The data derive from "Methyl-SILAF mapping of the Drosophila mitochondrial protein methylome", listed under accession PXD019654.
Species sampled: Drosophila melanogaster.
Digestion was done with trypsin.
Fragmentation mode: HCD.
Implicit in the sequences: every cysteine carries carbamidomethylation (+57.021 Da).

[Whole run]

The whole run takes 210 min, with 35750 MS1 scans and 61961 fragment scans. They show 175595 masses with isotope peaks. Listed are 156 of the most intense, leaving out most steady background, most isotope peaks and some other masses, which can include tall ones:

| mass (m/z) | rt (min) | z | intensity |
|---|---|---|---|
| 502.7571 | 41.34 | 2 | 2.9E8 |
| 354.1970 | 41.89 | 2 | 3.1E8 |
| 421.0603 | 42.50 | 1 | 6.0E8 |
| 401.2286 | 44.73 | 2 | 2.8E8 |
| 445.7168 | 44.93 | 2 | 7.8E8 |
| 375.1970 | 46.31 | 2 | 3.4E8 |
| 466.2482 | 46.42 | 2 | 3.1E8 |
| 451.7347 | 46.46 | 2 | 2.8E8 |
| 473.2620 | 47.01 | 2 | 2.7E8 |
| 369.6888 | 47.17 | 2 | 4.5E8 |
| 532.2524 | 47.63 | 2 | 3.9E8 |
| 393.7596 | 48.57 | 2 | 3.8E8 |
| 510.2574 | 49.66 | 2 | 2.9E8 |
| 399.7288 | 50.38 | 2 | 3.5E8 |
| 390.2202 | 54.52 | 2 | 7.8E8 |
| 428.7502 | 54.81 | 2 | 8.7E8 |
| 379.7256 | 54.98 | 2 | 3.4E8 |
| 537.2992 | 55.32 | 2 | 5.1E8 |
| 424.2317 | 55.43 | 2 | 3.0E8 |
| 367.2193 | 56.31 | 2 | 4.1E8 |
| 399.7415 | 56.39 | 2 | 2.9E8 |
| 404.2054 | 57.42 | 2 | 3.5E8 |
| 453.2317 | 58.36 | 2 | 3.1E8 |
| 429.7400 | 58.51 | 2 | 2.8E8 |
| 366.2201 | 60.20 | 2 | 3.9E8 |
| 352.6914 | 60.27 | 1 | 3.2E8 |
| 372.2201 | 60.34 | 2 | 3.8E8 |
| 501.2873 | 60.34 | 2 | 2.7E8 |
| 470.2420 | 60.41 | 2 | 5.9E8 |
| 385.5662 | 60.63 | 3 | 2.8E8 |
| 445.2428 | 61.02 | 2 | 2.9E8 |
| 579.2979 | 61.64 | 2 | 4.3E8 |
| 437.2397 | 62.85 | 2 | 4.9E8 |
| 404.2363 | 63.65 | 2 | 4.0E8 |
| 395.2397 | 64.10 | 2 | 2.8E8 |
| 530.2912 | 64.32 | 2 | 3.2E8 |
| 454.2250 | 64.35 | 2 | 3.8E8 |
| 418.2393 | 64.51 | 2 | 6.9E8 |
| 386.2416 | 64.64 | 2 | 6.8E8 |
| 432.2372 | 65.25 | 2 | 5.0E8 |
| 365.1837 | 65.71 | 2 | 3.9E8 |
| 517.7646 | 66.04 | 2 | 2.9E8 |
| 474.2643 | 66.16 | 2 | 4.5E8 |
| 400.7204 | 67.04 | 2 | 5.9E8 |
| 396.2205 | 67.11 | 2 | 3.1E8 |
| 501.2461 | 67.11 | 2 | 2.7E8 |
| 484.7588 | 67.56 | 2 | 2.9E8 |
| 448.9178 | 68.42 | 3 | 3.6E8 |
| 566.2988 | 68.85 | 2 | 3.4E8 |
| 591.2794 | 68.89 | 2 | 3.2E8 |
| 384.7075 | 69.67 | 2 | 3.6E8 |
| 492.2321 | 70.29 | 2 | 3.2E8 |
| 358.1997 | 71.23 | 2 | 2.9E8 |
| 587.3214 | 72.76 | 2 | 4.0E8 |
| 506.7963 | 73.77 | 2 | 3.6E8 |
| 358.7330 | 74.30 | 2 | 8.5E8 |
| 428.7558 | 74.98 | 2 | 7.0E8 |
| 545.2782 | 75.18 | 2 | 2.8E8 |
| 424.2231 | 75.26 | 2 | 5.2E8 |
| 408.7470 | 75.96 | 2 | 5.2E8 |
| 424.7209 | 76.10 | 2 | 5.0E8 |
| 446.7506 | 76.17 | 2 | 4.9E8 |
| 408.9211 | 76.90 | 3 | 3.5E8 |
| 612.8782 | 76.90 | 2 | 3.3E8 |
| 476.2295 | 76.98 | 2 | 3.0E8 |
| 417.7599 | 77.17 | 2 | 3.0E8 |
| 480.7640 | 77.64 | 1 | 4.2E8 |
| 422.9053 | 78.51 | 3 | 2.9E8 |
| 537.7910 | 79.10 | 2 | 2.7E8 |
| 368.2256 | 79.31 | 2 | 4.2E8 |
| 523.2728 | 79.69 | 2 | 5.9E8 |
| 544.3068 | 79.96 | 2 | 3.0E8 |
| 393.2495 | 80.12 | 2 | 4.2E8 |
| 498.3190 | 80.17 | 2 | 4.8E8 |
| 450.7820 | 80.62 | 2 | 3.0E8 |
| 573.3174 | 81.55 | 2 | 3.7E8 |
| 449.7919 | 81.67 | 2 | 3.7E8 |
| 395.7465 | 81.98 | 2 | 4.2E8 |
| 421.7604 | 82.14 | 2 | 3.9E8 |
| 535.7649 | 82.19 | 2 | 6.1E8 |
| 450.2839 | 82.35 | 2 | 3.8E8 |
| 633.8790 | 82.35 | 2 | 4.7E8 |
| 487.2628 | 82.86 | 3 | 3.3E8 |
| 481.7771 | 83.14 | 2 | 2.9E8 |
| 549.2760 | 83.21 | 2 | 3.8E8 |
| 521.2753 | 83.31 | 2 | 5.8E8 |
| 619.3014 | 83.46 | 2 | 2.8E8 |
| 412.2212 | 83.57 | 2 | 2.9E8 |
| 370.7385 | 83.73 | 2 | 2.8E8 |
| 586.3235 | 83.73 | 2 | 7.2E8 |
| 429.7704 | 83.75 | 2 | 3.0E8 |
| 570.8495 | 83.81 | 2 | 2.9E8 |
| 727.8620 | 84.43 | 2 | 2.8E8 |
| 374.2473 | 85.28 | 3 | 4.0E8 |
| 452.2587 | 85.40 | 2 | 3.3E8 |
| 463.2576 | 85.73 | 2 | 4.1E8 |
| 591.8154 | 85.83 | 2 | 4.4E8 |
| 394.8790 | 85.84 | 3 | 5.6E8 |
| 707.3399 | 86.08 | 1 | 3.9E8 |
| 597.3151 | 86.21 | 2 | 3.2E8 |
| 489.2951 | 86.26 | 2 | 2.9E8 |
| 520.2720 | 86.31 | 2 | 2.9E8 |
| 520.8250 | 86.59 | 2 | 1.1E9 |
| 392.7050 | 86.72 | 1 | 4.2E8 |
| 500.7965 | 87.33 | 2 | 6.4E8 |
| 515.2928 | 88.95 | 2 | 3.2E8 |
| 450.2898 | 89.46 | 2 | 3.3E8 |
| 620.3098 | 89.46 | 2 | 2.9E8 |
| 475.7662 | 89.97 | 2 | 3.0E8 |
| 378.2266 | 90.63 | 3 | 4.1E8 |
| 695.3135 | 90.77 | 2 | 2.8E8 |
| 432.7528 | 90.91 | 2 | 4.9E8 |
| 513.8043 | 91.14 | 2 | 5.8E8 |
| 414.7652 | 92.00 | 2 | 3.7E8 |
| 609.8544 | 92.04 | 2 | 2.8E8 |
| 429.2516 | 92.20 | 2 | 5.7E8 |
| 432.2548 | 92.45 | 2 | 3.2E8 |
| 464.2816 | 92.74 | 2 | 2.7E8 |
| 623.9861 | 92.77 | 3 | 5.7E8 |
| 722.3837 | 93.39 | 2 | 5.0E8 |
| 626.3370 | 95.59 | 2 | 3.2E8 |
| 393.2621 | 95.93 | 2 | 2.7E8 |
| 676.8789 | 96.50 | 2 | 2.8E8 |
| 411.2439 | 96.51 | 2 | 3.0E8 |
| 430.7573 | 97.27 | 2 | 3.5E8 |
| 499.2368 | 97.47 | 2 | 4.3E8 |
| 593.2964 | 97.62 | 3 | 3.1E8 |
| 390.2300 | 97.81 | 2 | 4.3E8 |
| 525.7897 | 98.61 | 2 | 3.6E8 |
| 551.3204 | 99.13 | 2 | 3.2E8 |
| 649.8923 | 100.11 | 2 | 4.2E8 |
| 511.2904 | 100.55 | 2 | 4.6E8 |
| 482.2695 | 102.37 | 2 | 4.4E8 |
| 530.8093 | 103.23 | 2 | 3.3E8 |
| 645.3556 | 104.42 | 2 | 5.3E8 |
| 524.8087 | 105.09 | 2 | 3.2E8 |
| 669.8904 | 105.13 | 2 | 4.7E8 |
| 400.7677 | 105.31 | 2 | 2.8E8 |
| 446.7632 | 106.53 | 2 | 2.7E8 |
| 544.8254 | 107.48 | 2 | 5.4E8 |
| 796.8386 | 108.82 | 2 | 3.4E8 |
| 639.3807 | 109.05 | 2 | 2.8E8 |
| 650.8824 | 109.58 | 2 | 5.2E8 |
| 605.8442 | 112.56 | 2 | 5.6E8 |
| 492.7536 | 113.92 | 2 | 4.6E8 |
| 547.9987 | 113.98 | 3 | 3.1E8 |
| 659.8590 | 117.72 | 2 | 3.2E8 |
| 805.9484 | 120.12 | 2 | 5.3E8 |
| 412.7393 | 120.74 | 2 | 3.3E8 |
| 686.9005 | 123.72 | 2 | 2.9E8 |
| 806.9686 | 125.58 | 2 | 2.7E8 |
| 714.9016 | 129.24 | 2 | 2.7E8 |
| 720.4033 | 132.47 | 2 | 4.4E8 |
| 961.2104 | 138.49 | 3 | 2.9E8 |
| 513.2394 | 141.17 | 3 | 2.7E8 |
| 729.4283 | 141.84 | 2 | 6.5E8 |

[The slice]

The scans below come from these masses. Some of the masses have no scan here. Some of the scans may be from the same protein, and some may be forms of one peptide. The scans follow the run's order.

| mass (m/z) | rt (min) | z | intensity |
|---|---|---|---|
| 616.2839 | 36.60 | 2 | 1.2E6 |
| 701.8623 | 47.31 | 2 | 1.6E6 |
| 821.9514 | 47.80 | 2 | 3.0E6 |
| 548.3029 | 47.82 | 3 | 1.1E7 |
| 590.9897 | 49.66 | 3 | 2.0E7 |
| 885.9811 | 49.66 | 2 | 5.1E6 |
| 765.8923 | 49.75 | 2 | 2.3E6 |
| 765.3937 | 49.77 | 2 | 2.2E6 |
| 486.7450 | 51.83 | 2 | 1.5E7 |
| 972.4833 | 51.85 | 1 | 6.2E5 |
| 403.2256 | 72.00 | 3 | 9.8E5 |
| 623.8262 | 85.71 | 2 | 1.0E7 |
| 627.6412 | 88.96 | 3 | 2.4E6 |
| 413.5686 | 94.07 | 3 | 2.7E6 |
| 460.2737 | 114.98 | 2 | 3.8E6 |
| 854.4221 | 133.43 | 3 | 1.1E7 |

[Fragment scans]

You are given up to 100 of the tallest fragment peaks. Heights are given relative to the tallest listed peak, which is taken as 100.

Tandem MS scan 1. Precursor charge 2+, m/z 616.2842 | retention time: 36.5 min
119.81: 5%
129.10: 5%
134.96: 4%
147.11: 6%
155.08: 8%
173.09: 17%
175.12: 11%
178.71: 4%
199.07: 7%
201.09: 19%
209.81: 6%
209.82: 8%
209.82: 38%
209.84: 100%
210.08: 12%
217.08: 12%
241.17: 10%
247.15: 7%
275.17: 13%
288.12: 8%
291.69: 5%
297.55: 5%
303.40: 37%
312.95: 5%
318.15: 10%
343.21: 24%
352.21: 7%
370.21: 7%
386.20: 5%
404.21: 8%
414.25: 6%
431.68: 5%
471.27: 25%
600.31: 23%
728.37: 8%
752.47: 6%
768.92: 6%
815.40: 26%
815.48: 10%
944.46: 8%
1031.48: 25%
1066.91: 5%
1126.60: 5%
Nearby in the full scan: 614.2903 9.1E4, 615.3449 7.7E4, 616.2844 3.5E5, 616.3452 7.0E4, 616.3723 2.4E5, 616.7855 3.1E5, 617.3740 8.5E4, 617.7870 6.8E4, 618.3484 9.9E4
Ions assigned:
173.09 a2
175.12 y1
201.09 b2
288.12 b3
343.21 y3
414.25 y4
471.27 y5
600.31 y6
728.37 y7
815.40 y8
1031.48 y10
Likeliest peptide: AESESQEGAPAR (prob. 99%)

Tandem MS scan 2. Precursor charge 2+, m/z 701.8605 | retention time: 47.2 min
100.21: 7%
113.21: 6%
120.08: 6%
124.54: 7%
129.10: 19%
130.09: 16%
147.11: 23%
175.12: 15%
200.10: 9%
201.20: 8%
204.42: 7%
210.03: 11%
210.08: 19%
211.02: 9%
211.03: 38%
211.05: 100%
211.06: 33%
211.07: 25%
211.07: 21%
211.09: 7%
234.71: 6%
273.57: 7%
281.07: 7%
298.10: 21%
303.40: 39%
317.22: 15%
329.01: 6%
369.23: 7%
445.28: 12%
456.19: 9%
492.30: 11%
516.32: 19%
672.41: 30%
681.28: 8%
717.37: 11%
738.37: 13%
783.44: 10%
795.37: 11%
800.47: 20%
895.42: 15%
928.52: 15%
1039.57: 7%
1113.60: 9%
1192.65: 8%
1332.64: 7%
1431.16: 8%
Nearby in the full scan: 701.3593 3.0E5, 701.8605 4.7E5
Ions assigned:
129.10 y1-H2O
130.09 y1-NH3
147.11 y1
317.22 y3
445.28 y4
456.19 b6-H2O
516.32 y5
672.41 y7
783.44 y8-NH3
800.47 y8
928.52 y9
1113.60 y11
Likeliest peptide: GSGSGQQQGVAQAVK with an M+1 precursor (prob. 99%)

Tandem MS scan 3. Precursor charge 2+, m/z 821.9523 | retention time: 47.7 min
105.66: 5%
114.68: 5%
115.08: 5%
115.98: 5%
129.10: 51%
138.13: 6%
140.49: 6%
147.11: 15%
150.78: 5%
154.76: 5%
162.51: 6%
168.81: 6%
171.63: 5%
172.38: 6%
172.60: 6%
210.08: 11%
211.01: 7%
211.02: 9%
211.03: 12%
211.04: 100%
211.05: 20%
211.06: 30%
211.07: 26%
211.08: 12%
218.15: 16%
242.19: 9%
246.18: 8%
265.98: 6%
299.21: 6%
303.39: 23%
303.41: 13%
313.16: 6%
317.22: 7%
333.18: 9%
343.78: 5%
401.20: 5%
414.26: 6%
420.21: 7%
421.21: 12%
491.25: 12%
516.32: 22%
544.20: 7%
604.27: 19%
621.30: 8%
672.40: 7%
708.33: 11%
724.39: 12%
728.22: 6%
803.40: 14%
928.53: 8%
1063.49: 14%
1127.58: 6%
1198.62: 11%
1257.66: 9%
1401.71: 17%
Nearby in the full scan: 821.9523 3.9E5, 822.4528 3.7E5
Ions assigned:
129.10 y1-H2O
147.11 y1
242.19 b2
246.18 y2
299.21 b3
317.22 y3
516.32 y5
672.40 y7
928.53 y9
1127.58 b12
1198.62 b13
1257.66 y13
1401.71 y15
Likeliest peptide: LKGSGSGQQQGVAQAVK (prob. 99%)

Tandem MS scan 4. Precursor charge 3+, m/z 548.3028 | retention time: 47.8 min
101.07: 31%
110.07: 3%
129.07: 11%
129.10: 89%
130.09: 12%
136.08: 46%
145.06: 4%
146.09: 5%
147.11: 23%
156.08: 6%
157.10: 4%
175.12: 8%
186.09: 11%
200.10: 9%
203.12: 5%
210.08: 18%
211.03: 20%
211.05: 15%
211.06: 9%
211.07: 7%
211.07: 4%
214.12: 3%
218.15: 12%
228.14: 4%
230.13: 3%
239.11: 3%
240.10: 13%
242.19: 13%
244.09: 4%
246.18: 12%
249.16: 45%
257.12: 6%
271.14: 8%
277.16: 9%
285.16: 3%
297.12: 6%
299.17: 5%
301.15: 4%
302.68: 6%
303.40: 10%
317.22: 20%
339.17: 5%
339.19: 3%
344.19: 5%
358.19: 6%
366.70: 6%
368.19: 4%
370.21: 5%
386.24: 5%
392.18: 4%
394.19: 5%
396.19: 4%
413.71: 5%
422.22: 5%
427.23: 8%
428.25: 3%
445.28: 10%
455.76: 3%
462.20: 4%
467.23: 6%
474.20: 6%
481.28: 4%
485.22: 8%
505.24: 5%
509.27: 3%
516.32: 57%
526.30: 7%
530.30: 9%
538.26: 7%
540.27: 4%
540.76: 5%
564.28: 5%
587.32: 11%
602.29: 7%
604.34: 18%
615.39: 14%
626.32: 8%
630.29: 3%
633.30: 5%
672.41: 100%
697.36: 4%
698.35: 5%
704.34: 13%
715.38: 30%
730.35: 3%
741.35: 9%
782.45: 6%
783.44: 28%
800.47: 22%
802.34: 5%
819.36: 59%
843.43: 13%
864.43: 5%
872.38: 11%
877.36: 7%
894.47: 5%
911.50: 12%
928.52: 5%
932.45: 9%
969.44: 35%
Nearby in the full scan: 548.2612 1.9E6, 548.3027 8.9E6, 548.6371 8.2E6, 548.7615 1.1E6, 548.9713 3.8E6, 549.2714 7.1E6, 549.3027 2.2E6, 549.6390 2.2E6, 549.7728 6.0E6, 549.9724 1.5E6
The same neutral mass as scan 3, at another charge and at about the same time. Shared peaks include scan 3's b2, y1, y2, y3, y5, y7 and y9.
Ions assigned:
101.07 Q immonium
129.10 y1-H2O
130.09 y1-NH3
147.11 y1
228.14 int. GVA
242.19 b2
246.18 y2
271.14 int. AQA
285.16 b7-H2O 2+
299.17 int. VAQ
317.22 y3
358.19 b8 2+
370.21 int. VAQA
386.24 b4
413.71 b9-NH3 2+
422.22 b9 2+
428.25 y4-NH3
445.28 y4
516.32 y5
530.30 b6
587.32 b7
615.39 y6
672.41 y7
697.36 b8-H2O
698.35 b8-NH3
715.38 b8
783.44 y8-NH3
800.47 y8
843.43 b9
911.50 y9-NH3
928.52 y9
Likeliest peptide: LKGSGSGQQQGVAQAVK (prob. 99%)

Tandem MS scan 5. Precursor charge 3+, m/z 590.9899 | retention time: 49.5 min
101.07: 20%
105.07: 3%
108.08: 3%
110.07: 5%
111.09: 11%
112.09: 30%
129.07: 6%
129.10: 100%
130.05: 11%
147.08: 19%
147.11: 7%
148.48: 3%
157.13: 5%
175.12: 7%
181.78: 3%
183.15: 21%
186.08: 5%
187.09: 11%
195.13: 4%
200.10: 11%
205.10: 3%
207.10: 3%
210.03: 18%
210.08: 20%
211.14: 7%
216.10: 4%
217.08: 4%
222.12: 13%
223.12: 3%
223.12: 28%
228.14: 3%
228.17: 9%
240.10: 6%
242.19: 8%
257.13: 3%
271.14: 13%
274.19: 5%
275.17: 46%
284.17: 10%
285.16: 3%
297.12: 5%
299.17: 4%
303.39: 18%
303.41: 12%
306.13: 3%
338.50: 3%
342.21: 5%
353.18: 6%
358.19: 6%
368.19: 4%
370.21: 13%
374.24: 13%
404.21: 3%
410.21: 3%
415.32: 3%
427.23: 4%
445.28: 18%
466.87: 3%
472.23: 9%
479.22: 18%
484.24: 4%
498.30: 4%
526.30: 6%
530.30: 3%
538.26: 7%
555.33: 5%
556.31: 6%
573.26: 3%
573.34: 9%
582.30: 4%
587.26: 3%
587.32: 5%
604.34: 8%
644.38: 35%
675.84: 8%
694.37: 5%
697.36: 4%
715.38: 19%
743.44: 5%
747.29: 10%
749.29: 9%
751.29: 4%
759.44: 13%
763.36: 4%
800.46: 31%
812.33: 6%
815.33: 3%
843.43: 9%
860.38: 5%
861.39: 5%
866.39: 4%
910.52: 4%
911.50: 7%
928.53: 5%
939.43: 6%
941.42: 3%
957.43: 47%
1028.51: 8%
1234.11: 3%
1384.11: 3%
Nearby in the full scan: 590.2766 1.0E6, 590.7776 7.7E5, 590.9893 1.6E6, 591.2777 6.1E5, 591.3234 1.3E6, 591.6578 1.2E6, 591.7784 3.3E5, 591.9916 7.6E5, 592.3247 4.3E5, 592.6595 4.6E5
Relative to scan 3, this peptide measures about 128.06 Da heavier. Recurring here: that scan's b2. Moved by the same mass: that scan's y1 to 275.17 (y2 here), y2 to 374.24 (y3 here), y3 to 445.28 (y4 here), y5 to 644.38 (y6 here), y7 to 800.46 (y8 here).
Ions assigned:
101.07 Q immonium
129.07 y1-H2O
130.05 y1-NH3
147.08 y1
228.14 int. GVA
242.19 b2
271.14 int. AQA
275.17 y2
285.16 b7-H2O 2+
299.17 int. VAQ
358.19 b8 2+
370.21 int. VAQA
374.24 y3
445.28 y4
530.30 b6
556.31 y5-NH3
573.34 y5
587.32 b7
644.38 y6
697.36 b8-H2O
715.38 b8
743.44 y7
800.46 y8
843.43 b9
911.50 y9-NH3
928.53 y9
1028.51 b11
Likeliest peptide: LKGSGSGQQQGVAQAVKQ (prob. 99%)

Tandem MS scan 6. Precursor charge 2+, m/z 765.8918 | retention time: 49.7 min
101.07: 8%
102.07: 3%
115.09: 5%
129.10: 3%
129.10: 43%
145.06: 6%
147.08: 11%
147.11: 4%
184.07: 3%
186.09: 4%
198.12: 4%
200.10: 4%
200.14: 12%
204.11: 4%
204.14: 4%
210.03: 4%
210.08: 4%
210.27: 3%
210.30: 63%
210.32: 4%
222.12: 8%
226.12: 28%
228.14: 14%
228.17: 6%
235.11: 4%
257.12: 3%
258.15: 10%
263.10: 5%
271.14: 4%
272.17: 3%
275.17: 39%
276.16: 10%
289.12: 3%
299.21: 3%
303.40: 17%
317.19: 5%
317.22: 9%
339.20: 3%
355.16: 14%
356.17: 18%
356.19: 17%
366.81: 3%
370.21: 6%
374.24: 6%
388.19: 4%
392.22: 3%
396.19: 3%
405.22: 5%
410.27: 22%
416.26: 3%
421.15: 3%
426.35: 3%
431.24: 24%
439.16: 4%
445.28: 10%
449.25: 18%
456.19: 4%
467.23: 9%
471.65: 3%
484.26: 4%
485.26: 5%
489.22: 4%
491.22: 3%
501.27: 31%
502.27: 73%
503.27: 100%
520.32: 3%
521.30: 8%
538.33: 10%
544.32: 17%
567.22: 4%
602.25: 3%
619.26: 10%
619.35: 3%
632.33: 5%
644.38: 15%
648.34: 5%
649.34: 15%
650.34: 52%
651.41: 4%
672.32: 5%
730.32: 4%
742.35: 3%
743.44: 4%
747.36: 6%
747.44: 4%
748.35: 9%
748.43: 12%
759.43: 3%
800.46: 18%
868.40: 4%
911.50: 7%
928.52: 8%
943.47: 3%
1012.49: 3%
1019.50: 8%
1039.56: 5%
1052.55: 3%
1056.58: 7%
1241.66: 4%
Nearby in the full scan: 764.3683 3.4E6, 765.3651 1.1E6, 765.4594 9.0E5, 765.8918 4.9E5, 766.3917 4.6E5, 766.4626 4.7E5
Ions assigned:
101.07 Q immonium
145.06 b2
147.08 y1
184.07 b3-H2O
258.15 y2-NH3
275.17 y2
289.12 b4
374.24 y3
392.22 y8-NH3 2+
445.28 y4
456.19 b6-H2O
602.25 b7
644.38 y6
743.44 y7
800.46 y8
868.40 b10-H2O
911.50 y9-NH3
928.52 y9
1039.56 y10-NH3
1056.58 y10
1241.66 y12
Likeliest peptide: GSGSGQQQGVAQAVKQ with an M+1 precursor (prob. 99%)

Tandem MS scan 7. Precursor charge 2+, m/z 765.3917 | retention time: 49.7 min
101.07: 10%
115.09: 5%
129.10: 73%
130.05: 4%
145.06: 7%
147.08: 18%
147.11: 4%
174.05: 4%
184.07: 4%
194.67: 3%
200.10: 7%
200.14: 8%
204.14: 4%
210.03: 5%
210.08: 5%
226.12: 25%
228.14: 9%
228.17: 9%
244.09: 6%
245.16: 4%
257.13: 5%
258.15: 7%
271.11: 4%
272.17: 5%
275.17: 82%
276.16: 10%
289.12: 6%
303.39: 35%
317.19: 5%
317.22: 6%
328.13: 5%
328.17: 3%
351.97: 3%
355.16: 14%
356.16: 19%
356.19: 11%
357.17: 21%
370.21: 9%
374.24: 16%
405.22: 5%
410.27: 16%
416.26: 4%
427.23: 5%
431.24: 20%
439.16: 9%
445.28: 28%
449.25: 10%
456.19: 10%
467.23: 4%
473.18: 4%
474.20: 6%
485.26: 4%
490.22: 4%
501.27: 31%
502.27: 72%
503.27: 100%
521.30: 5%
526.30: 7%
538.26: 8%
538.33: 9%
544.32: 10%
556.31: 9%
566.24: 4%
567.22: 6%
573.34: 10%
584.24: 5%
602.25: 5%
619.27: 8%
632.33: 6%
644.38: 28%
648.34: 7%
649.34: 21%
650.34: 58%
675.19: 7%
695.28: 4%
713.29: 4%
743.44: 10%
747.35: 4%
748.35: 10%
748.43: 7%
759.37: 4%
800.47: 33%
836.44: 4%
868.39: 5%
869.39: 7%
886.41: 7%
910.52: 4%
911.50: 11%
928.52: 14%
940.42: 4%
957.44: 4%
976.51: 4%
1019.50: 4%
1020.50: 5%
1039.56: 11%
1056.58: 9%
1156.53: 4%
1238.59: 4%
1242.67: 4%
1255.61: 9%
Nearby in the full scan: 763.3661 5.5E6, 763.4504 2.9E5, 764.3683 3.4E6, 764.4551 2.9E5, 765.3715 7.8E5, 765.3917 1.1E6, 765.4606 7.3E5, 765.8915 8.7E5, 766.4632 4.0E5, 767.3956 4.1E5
Relative to scan 5, the neutral mass is about 241.18 Da lighter. The peaks in common include scan 5's y2, y3, y4, y5, y6, y7, y8 and y9. Shifted by that mass: that scan's b6 to 289.12 (b4 here), b8 to 474.20 (b6 here), b9 to 602.25 (b7 here).
Ions assigned:
101.07 Q immonium
130.05 y1-NH3
145.06 b2
147.08 y1
184.07 b3-H2O
228.14 int. GVA
258.15 y2-NH3
271.11 b4-H2O
275.17 y2
289.12 b4
328.13 b5-H2O
356.19 int. QGVA
370.21 int. VAQA
374.24 y3
445.28 y4
456.19 b6-H2O
474.20 b6
556.31 y5-NH3
573.34 y5
584.24 b7-H2O
602.25 b7
644.38 y6
713.29 b8-NH3
743.44 y7
800.47 y8
868.39 b10-H2O
886.41 b10
911.50 y9-NH3
928.52 y9
940.42 b11-NH3
957.44 b11
1039.56 y10-NH3
1056.58 y10
1156.53 b13
1238.59 b14-NH3
1255.61 b14
Likeliest peptide: GSGSGQQQGVAQAVKQ (prob. 99%)

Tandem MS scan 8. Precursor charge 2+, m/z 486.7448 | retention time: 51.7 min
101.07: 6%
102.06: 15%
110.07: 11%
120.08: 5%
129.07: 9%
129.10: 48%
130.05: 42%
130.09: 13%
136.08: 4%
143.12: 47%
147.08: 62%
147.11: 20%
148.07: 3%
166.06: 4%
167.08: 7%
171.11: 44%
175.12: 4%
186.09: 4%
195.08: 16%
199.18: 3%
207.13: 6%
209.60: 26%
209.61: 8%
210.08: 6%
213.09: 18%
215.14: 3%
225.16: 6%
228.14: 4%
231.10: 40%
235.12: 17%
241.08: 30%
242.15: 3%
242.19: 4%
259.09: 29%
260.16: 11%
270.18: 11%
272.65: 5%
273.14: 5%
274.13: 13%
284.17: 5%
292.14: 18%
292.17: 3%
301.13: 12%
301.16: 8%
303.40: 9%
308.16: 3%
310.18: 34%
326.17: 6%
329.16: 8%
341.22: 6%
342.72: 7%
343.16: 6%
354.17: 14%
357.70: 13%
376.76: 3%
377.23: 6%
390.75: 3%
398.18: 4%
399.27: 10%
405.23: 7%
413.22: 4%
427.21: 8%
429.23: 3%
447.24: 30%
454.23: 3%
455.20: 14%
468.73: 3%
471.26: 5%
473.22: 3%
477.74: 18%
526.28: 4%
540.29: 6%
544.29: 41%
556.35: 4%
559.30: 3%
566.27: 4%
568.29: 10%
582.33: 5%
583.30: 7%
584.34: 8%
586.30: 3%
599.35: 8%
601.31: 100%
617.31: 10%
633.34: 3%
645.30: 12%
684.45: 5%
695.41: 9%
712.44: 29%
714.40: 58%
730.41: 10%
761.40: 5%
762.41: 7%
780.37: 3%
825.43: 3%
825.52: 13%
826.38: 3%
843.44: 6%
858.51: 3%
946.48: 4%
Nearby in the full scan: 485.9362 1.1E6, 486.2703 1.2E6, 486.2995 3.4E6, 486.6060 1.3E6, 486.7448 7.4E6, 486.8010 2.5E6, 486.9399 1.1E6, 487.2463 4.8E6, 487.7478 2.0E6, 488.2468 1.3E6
Ions assigned:
102.06 a1
110.07 H immonium
129.10 y1-H2O
130.09 y1-NH3
136.08 Y immonium
147.11 y1
231.10 a2
241.08 b2-H2O
259.09 b2
272.65 y4 2+
292.14 int. GPH
292.17 y2-H2O
301.16 y5 2+
310.18 y2
354.17 b3-H2O
357.70 y6 2+
398.18 int. PHY
405.23 int. LGPH
413.22 y7-H2O 2+
429.23 y3-H2O
447.24 y3
455.20 int. GPHY
477.74 precursor-H2O 2+
526.28 y4-H2O
544.29 y4
601.31 y5
645.30 b6-H2O
714.40 y6
825.43 y7-H2O
826.38 b7
843.44 y7
Likeliest peptide: EELGPHYK (prob. 99%)

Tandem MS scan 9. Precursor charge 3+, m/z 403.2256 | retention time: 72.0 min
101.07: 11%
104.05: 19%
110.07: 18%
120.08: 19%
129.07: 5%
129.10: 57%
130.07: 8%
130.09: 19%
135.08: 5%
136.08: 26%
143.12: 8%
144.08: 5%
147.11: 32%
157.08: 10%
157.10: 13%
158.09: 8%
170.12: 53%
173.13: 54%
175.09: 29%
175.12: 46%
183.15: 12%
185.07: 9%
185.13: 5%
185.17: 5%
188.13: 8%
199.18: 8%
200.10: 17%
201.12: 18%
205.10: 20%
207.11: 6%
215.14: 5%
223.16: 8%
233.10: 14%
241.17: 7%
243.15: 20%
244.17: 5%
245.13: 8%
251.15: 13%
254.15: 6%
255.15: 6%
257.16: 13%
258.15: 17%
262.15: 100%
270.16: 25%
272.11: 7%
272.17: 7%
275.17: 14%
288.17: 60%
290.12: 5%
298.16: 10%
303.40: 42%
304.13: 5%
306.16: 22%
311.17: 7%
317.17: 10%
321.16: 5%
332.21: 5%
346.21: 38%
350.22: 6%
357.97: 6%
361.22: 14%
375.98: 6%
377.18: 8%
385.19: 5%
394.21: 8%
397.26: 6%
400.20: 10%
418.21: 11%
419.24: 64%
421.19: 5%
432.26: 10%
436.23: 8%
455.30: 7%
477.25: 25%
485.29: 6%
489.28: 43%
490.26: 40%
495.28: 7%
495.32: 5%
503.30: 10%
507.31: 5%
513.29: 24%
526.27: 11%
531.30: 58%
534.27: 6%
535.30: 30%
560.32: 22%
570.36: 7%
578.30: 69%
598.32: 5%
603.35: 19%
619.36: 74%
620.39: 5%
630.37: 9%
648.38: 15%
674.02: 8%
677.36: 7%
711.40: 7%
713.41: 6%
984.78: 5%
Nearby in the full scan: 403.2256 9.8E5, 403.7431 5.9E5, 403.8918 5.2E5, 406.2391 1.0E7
Ions assigned:
101.07 Q immonium
104.05 M immonium
129.10 y1-H2O
130.09 y1-NH3
147.11 y1
257.16 y2-H2O
258.15 y2-NH3
272.11 int. MGT-H2O
275.17 y2
290.12 int. MGT
304.13 int. TMA
317.17 b3
346.21 y3
400.20 b4-H2O
418.21 b4
477.25 y4
503.30 a5
513.29 b5-H2O
531.30 b5
578.30 y5
630.37 b6
677.36 y6
713.41 b7-H2O
Likeliest peptide: KMGTLVTMAQK (prob. 99%)

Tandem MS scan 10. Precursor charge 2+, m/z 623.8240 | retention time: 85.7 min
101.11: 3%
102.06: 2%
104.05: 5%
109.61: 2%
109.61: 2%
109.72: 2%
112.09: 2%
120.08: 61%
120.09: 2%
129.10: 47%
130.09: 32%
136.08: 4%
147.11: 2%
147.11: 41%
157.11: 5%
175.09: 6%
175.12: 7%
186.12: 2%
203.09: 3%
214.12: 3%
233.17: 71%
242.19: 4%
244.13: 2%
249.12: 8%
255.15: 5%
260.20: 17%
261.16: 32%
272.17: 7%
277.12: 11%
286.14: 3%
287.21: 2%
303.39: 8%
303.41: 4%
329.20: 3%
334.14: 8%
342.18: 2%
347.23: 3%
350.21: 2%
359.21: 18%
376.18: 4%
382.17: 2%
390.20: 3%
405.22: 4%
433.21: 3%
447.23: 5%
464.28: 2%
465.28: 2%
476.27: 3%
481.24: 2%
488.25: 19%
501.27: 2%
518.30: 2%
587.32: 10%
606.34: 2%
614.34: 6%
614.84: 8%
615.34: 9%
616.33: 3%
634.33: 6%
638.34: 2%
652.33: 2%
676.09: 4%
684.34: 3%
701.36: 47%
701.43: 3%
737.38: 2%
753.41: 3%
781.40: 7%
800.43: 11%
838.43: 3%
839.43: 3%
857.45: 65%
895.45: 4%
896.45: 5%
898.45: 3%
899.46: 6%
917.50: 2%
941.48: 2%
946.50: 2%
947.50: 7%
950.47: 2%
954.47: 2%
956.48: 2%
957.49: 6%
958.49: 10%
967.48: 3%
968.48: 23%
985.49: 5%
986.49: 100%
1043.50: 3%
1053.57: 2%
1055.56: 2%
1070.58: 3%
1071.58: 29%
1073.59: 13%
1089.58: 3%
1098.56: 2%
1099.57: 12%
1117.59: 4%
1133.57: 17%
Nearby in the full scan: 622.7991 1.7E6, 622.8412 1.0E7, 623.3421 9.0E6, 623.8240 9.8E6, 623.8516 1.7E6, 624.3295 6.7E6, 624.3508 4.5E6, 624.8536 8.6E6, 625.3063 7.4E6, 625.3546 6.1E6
Ions assigned:
102.06 E immonium
112.09 R-NH3 immonium
120.08 F immonium
157.11 y1-H2O
175.12 y1
186.12 int. VN-CO
214.12 int. VN
233.17 a2
249.12 int. FE-CO
255.15 y2-NH3
261.16 b2
272.17 y2
277.12 int. FE
286.14 int. EGV
334.14 int. FEG
342.18 y3-NH3
359.21 y3
390.20 b3
433.21 int. FEGV
447.23 b4
488.25 y4
587.32 y5
684.34 y6-NH3
701.36 y6
800.43 y7
857.45 y8
968.48 y9-H2O
986.49 y9
1133.57 y10
Likeliest peptide: IFEGVNVESPR (prob. 90%)

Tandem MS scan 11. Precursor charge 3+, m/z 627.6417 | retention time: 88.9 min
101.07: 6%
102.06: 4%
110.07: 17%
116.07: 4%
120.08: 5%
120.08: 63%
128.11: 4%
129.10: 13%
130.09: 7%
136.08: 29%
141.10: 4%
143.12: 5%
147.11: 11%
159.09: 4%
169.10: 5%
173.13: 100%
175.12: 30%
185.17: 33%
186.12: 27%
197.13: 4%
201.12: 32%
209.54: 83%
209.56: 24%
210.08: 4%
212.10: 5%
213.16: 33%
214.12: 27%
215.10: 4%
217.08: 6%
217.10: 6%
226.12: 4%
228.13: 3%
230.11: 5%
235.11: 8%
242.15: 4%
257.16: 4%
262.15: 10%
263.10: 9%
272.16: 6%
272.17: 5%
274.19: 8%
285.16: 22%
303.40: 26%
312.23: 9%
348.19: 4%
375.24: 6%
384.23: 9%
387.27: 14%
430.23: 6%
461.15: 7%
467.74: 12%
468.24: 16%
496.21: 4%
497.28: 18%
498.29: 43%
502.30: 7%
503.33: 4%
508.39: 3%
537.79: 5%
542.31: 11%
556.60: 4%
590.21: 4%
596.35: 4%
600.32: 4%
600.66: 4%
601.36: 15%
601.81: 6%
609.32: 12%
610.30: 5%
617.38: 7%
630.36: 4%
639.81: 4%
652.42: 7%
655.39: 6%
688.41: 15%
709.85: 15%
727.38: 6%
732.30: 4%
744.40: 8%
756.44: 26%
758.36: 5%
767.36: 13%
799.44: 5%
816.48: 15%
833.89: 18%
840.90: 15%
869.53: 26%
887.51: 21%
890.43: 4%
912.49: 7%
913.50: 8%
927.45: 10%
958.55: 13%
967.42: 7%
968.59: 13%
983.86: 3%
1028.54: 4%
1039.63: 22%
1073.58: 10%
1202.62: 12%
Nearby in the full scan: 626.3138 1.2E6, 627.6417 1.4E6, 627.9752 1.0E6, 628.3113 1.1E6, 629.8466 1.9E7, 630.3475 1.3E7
Ions assigned:
101.07 Q immonium
102.06 E immonium
120.08 F immonium
173.13 a2
175.12 y1
201.12 b2
262.15 y2
348.19 b3
375.24 y3
461.15 int. DSEE
503.33 y4
601.81 y11 2+
617.38 y5
688.41 y6
709.85 y13 2+
758.36 y14-H2O 2+
767.36 y14 2+
799.44 y7-NH3
816.48 y7
840.90 y15 2+
887.51 y8
958.55 y9
1073.58 y10
1202.62 y11
Likeliest peptide: SLFDSEEDAAQANKLSR (prob. 99%)

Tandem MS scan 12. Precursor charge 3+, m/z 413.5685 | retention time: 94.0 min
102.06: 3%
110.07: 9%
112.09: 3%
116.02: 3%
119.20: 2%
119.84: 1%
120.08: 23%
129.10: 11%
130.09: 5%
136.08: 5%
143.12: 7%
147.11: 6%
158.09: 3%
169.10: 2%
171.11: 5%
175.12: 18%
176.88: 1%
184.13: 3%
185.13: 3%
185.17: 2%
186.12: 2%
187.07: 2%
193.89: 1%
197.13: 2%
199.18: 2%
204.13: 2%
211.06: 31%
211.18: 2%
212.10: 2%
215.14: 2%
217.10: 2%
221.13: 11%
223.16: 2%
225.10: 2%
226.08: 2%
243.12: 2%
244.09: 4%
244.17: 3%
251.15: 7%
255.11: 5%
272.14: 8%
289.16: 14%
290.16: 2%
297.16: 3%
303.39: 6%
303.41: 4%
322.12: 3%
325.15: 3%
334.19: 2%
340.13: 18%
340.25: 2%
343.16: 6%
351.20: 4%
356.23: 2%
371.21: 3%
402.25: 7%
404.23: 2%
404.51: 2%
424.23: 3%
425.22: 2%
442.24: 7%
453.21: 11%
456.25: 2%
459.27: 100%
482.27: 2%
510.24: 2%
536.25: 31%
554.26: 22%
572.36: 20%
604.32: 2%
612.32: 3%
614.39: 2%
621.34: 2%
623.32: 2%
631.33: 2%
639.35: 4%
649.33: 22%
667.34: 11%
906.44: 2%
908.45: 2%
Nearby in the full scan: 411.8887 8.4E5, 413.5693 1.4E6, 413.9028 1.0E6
Ions assigned:
110.07 H immonium
112.09 R-NH3 immonium
143.12 int. IG-CO
158.09 y1-NH3
171.11 int. IG
175.12 y1
197.13 int. IT-H2O
215.14 int. IT
223.16 int. HI-CO
225.10 int. SH
251.15 int. HI
272.14 y2-NH3
289.16 y2
322.12 b3-H2O
340.13 b3
402.25 y3
425.22 a4
442.24 y4-NH3
453.21 b4
459.27 y4
536.25 b5-H2O
554.26 b5
572.36 y5
639.35 a6
649.33 b6-H2O
667.34 b6
Likeliest peptide: DSHITLIGLNR (prob. 99%)

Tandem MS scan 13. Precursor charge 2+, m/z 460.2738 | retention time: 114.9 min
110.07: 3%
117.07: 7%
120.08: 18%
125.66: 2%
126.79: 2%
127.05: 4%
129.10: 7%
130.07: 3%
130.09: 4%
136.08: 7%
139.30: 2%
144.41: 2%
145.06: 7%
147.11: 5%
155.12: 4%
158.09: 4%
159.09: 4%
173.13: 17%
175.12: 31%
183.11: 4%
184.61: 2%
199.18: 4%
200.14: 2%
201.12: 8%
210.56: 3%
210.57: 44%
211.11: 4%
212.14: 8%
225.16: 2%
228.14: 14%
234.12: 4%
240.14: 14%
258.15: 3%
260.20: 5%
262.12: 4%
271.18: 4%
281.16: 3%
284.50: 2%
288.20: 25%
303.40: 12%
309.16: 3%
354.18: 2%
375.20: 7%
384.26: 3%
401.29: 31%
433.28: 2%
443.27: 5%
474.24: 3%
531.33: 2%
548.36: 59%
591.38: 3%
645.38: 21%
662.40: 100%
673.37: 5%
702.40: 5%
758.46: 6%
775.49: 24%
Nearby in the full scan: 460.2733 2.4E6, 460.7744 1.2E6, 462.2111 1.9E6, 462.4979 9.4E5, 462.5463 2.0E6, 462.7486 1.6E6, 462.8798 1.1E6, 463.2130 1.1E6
Ions assigned:
117.07 a2
120.08 F immonium
127.05 b2-H2O
145.06 b2
158.09 y1-NH3
173.13 int. SL-CO
175.12 y1
183.11 int. SL-H2O
200.14 int. LN-CO
201.12 int. SL
228.14 int. LN
234.12 int. NF-CO
240.14 b3-H2O
258.15 b3
262.12 int. NF
271.18 y2-NH3
288.20 y2
354.18 b4-H2O
375.20 int. LNF
384.26 y3-NH3
401.29 y3
531.33 y4-NH3
548.36 y4
645.38 y5-NH3
662.40 y5
758.46 y6-NH3
775.49 y6
Likeliest peptide: GSLNFLLR (prob. 99%)

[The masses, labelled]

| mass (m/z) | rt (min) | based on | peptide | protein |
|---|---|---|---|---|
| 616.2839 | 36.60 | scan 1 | AESESQEGAPAR | IP11341p (Q9VB17) |
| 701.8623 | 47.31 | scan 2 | GSGSGQQQGVAQAVK with an M+1 precursor | GstT4 |
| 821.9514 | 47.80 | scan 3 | LKGSGSGQQQGVAQAVK | GstT4 |
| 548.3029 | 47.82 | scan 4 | LKGSGSGQQQGVAQAVK | GstT4 |
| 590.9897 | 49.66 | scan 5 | LKGSGSGQQQGVAQAVKQ | GstT4 |
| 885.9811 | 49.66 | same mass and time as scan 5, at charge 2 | LKGSGSGQQQGVAQAVKQ | GstT4 |
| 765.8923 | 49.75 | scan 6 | GSGSGQQQGVAQAVKQ with an M+1 precursor | GstT4 |
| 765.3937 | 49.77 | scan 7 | GSGSGQQQGVAQAVKQ | GstT4 |
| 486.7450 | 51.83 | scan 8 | EELGPHYK | GstT4 |
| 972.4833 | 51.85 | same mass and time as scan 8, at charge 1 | EELGPHYK | GstT4 |
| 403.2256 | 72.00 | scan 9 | KMGTLVTMAQK | mRpS18A |
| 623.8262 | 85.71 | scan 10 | IFEGVNVESPR | mRpS18A |
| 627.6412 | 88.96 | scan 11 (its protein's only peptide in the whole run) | SLFDSEEDAAQANKLSR | MIP20553p (D5A7S0) (rests on one peptide) |
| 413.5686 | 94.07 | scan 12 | DSHITLIGLNR | IP11341p (Q9VB17) |
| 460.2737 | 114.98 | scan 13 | GSLNFLLR | IP11341p (Q9VB17) |
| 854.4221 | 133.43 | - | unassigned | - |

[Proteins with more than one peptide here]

- Scans 1, 12 and 13: 3 peptides of IP11341p (Dmel\CG5611, Q9VB17). These scans cover residues 30-41, 48-58 and 114-121 of its 326 residues.
- Scans 2, 3, 4, 5, 6, 7 and 8: 5 peptides of GH16740p (GstT4, Q8MRM0). These scans cover residues 203-210 and 220-237 of its 237 residues.
- Scans 9 and 10: 2 peptides of Large ribosomal subunit protein mL66 (mRpS18A, Q8IGA1). These scans cover residues 43-53 and 109-119 of its 155 residues.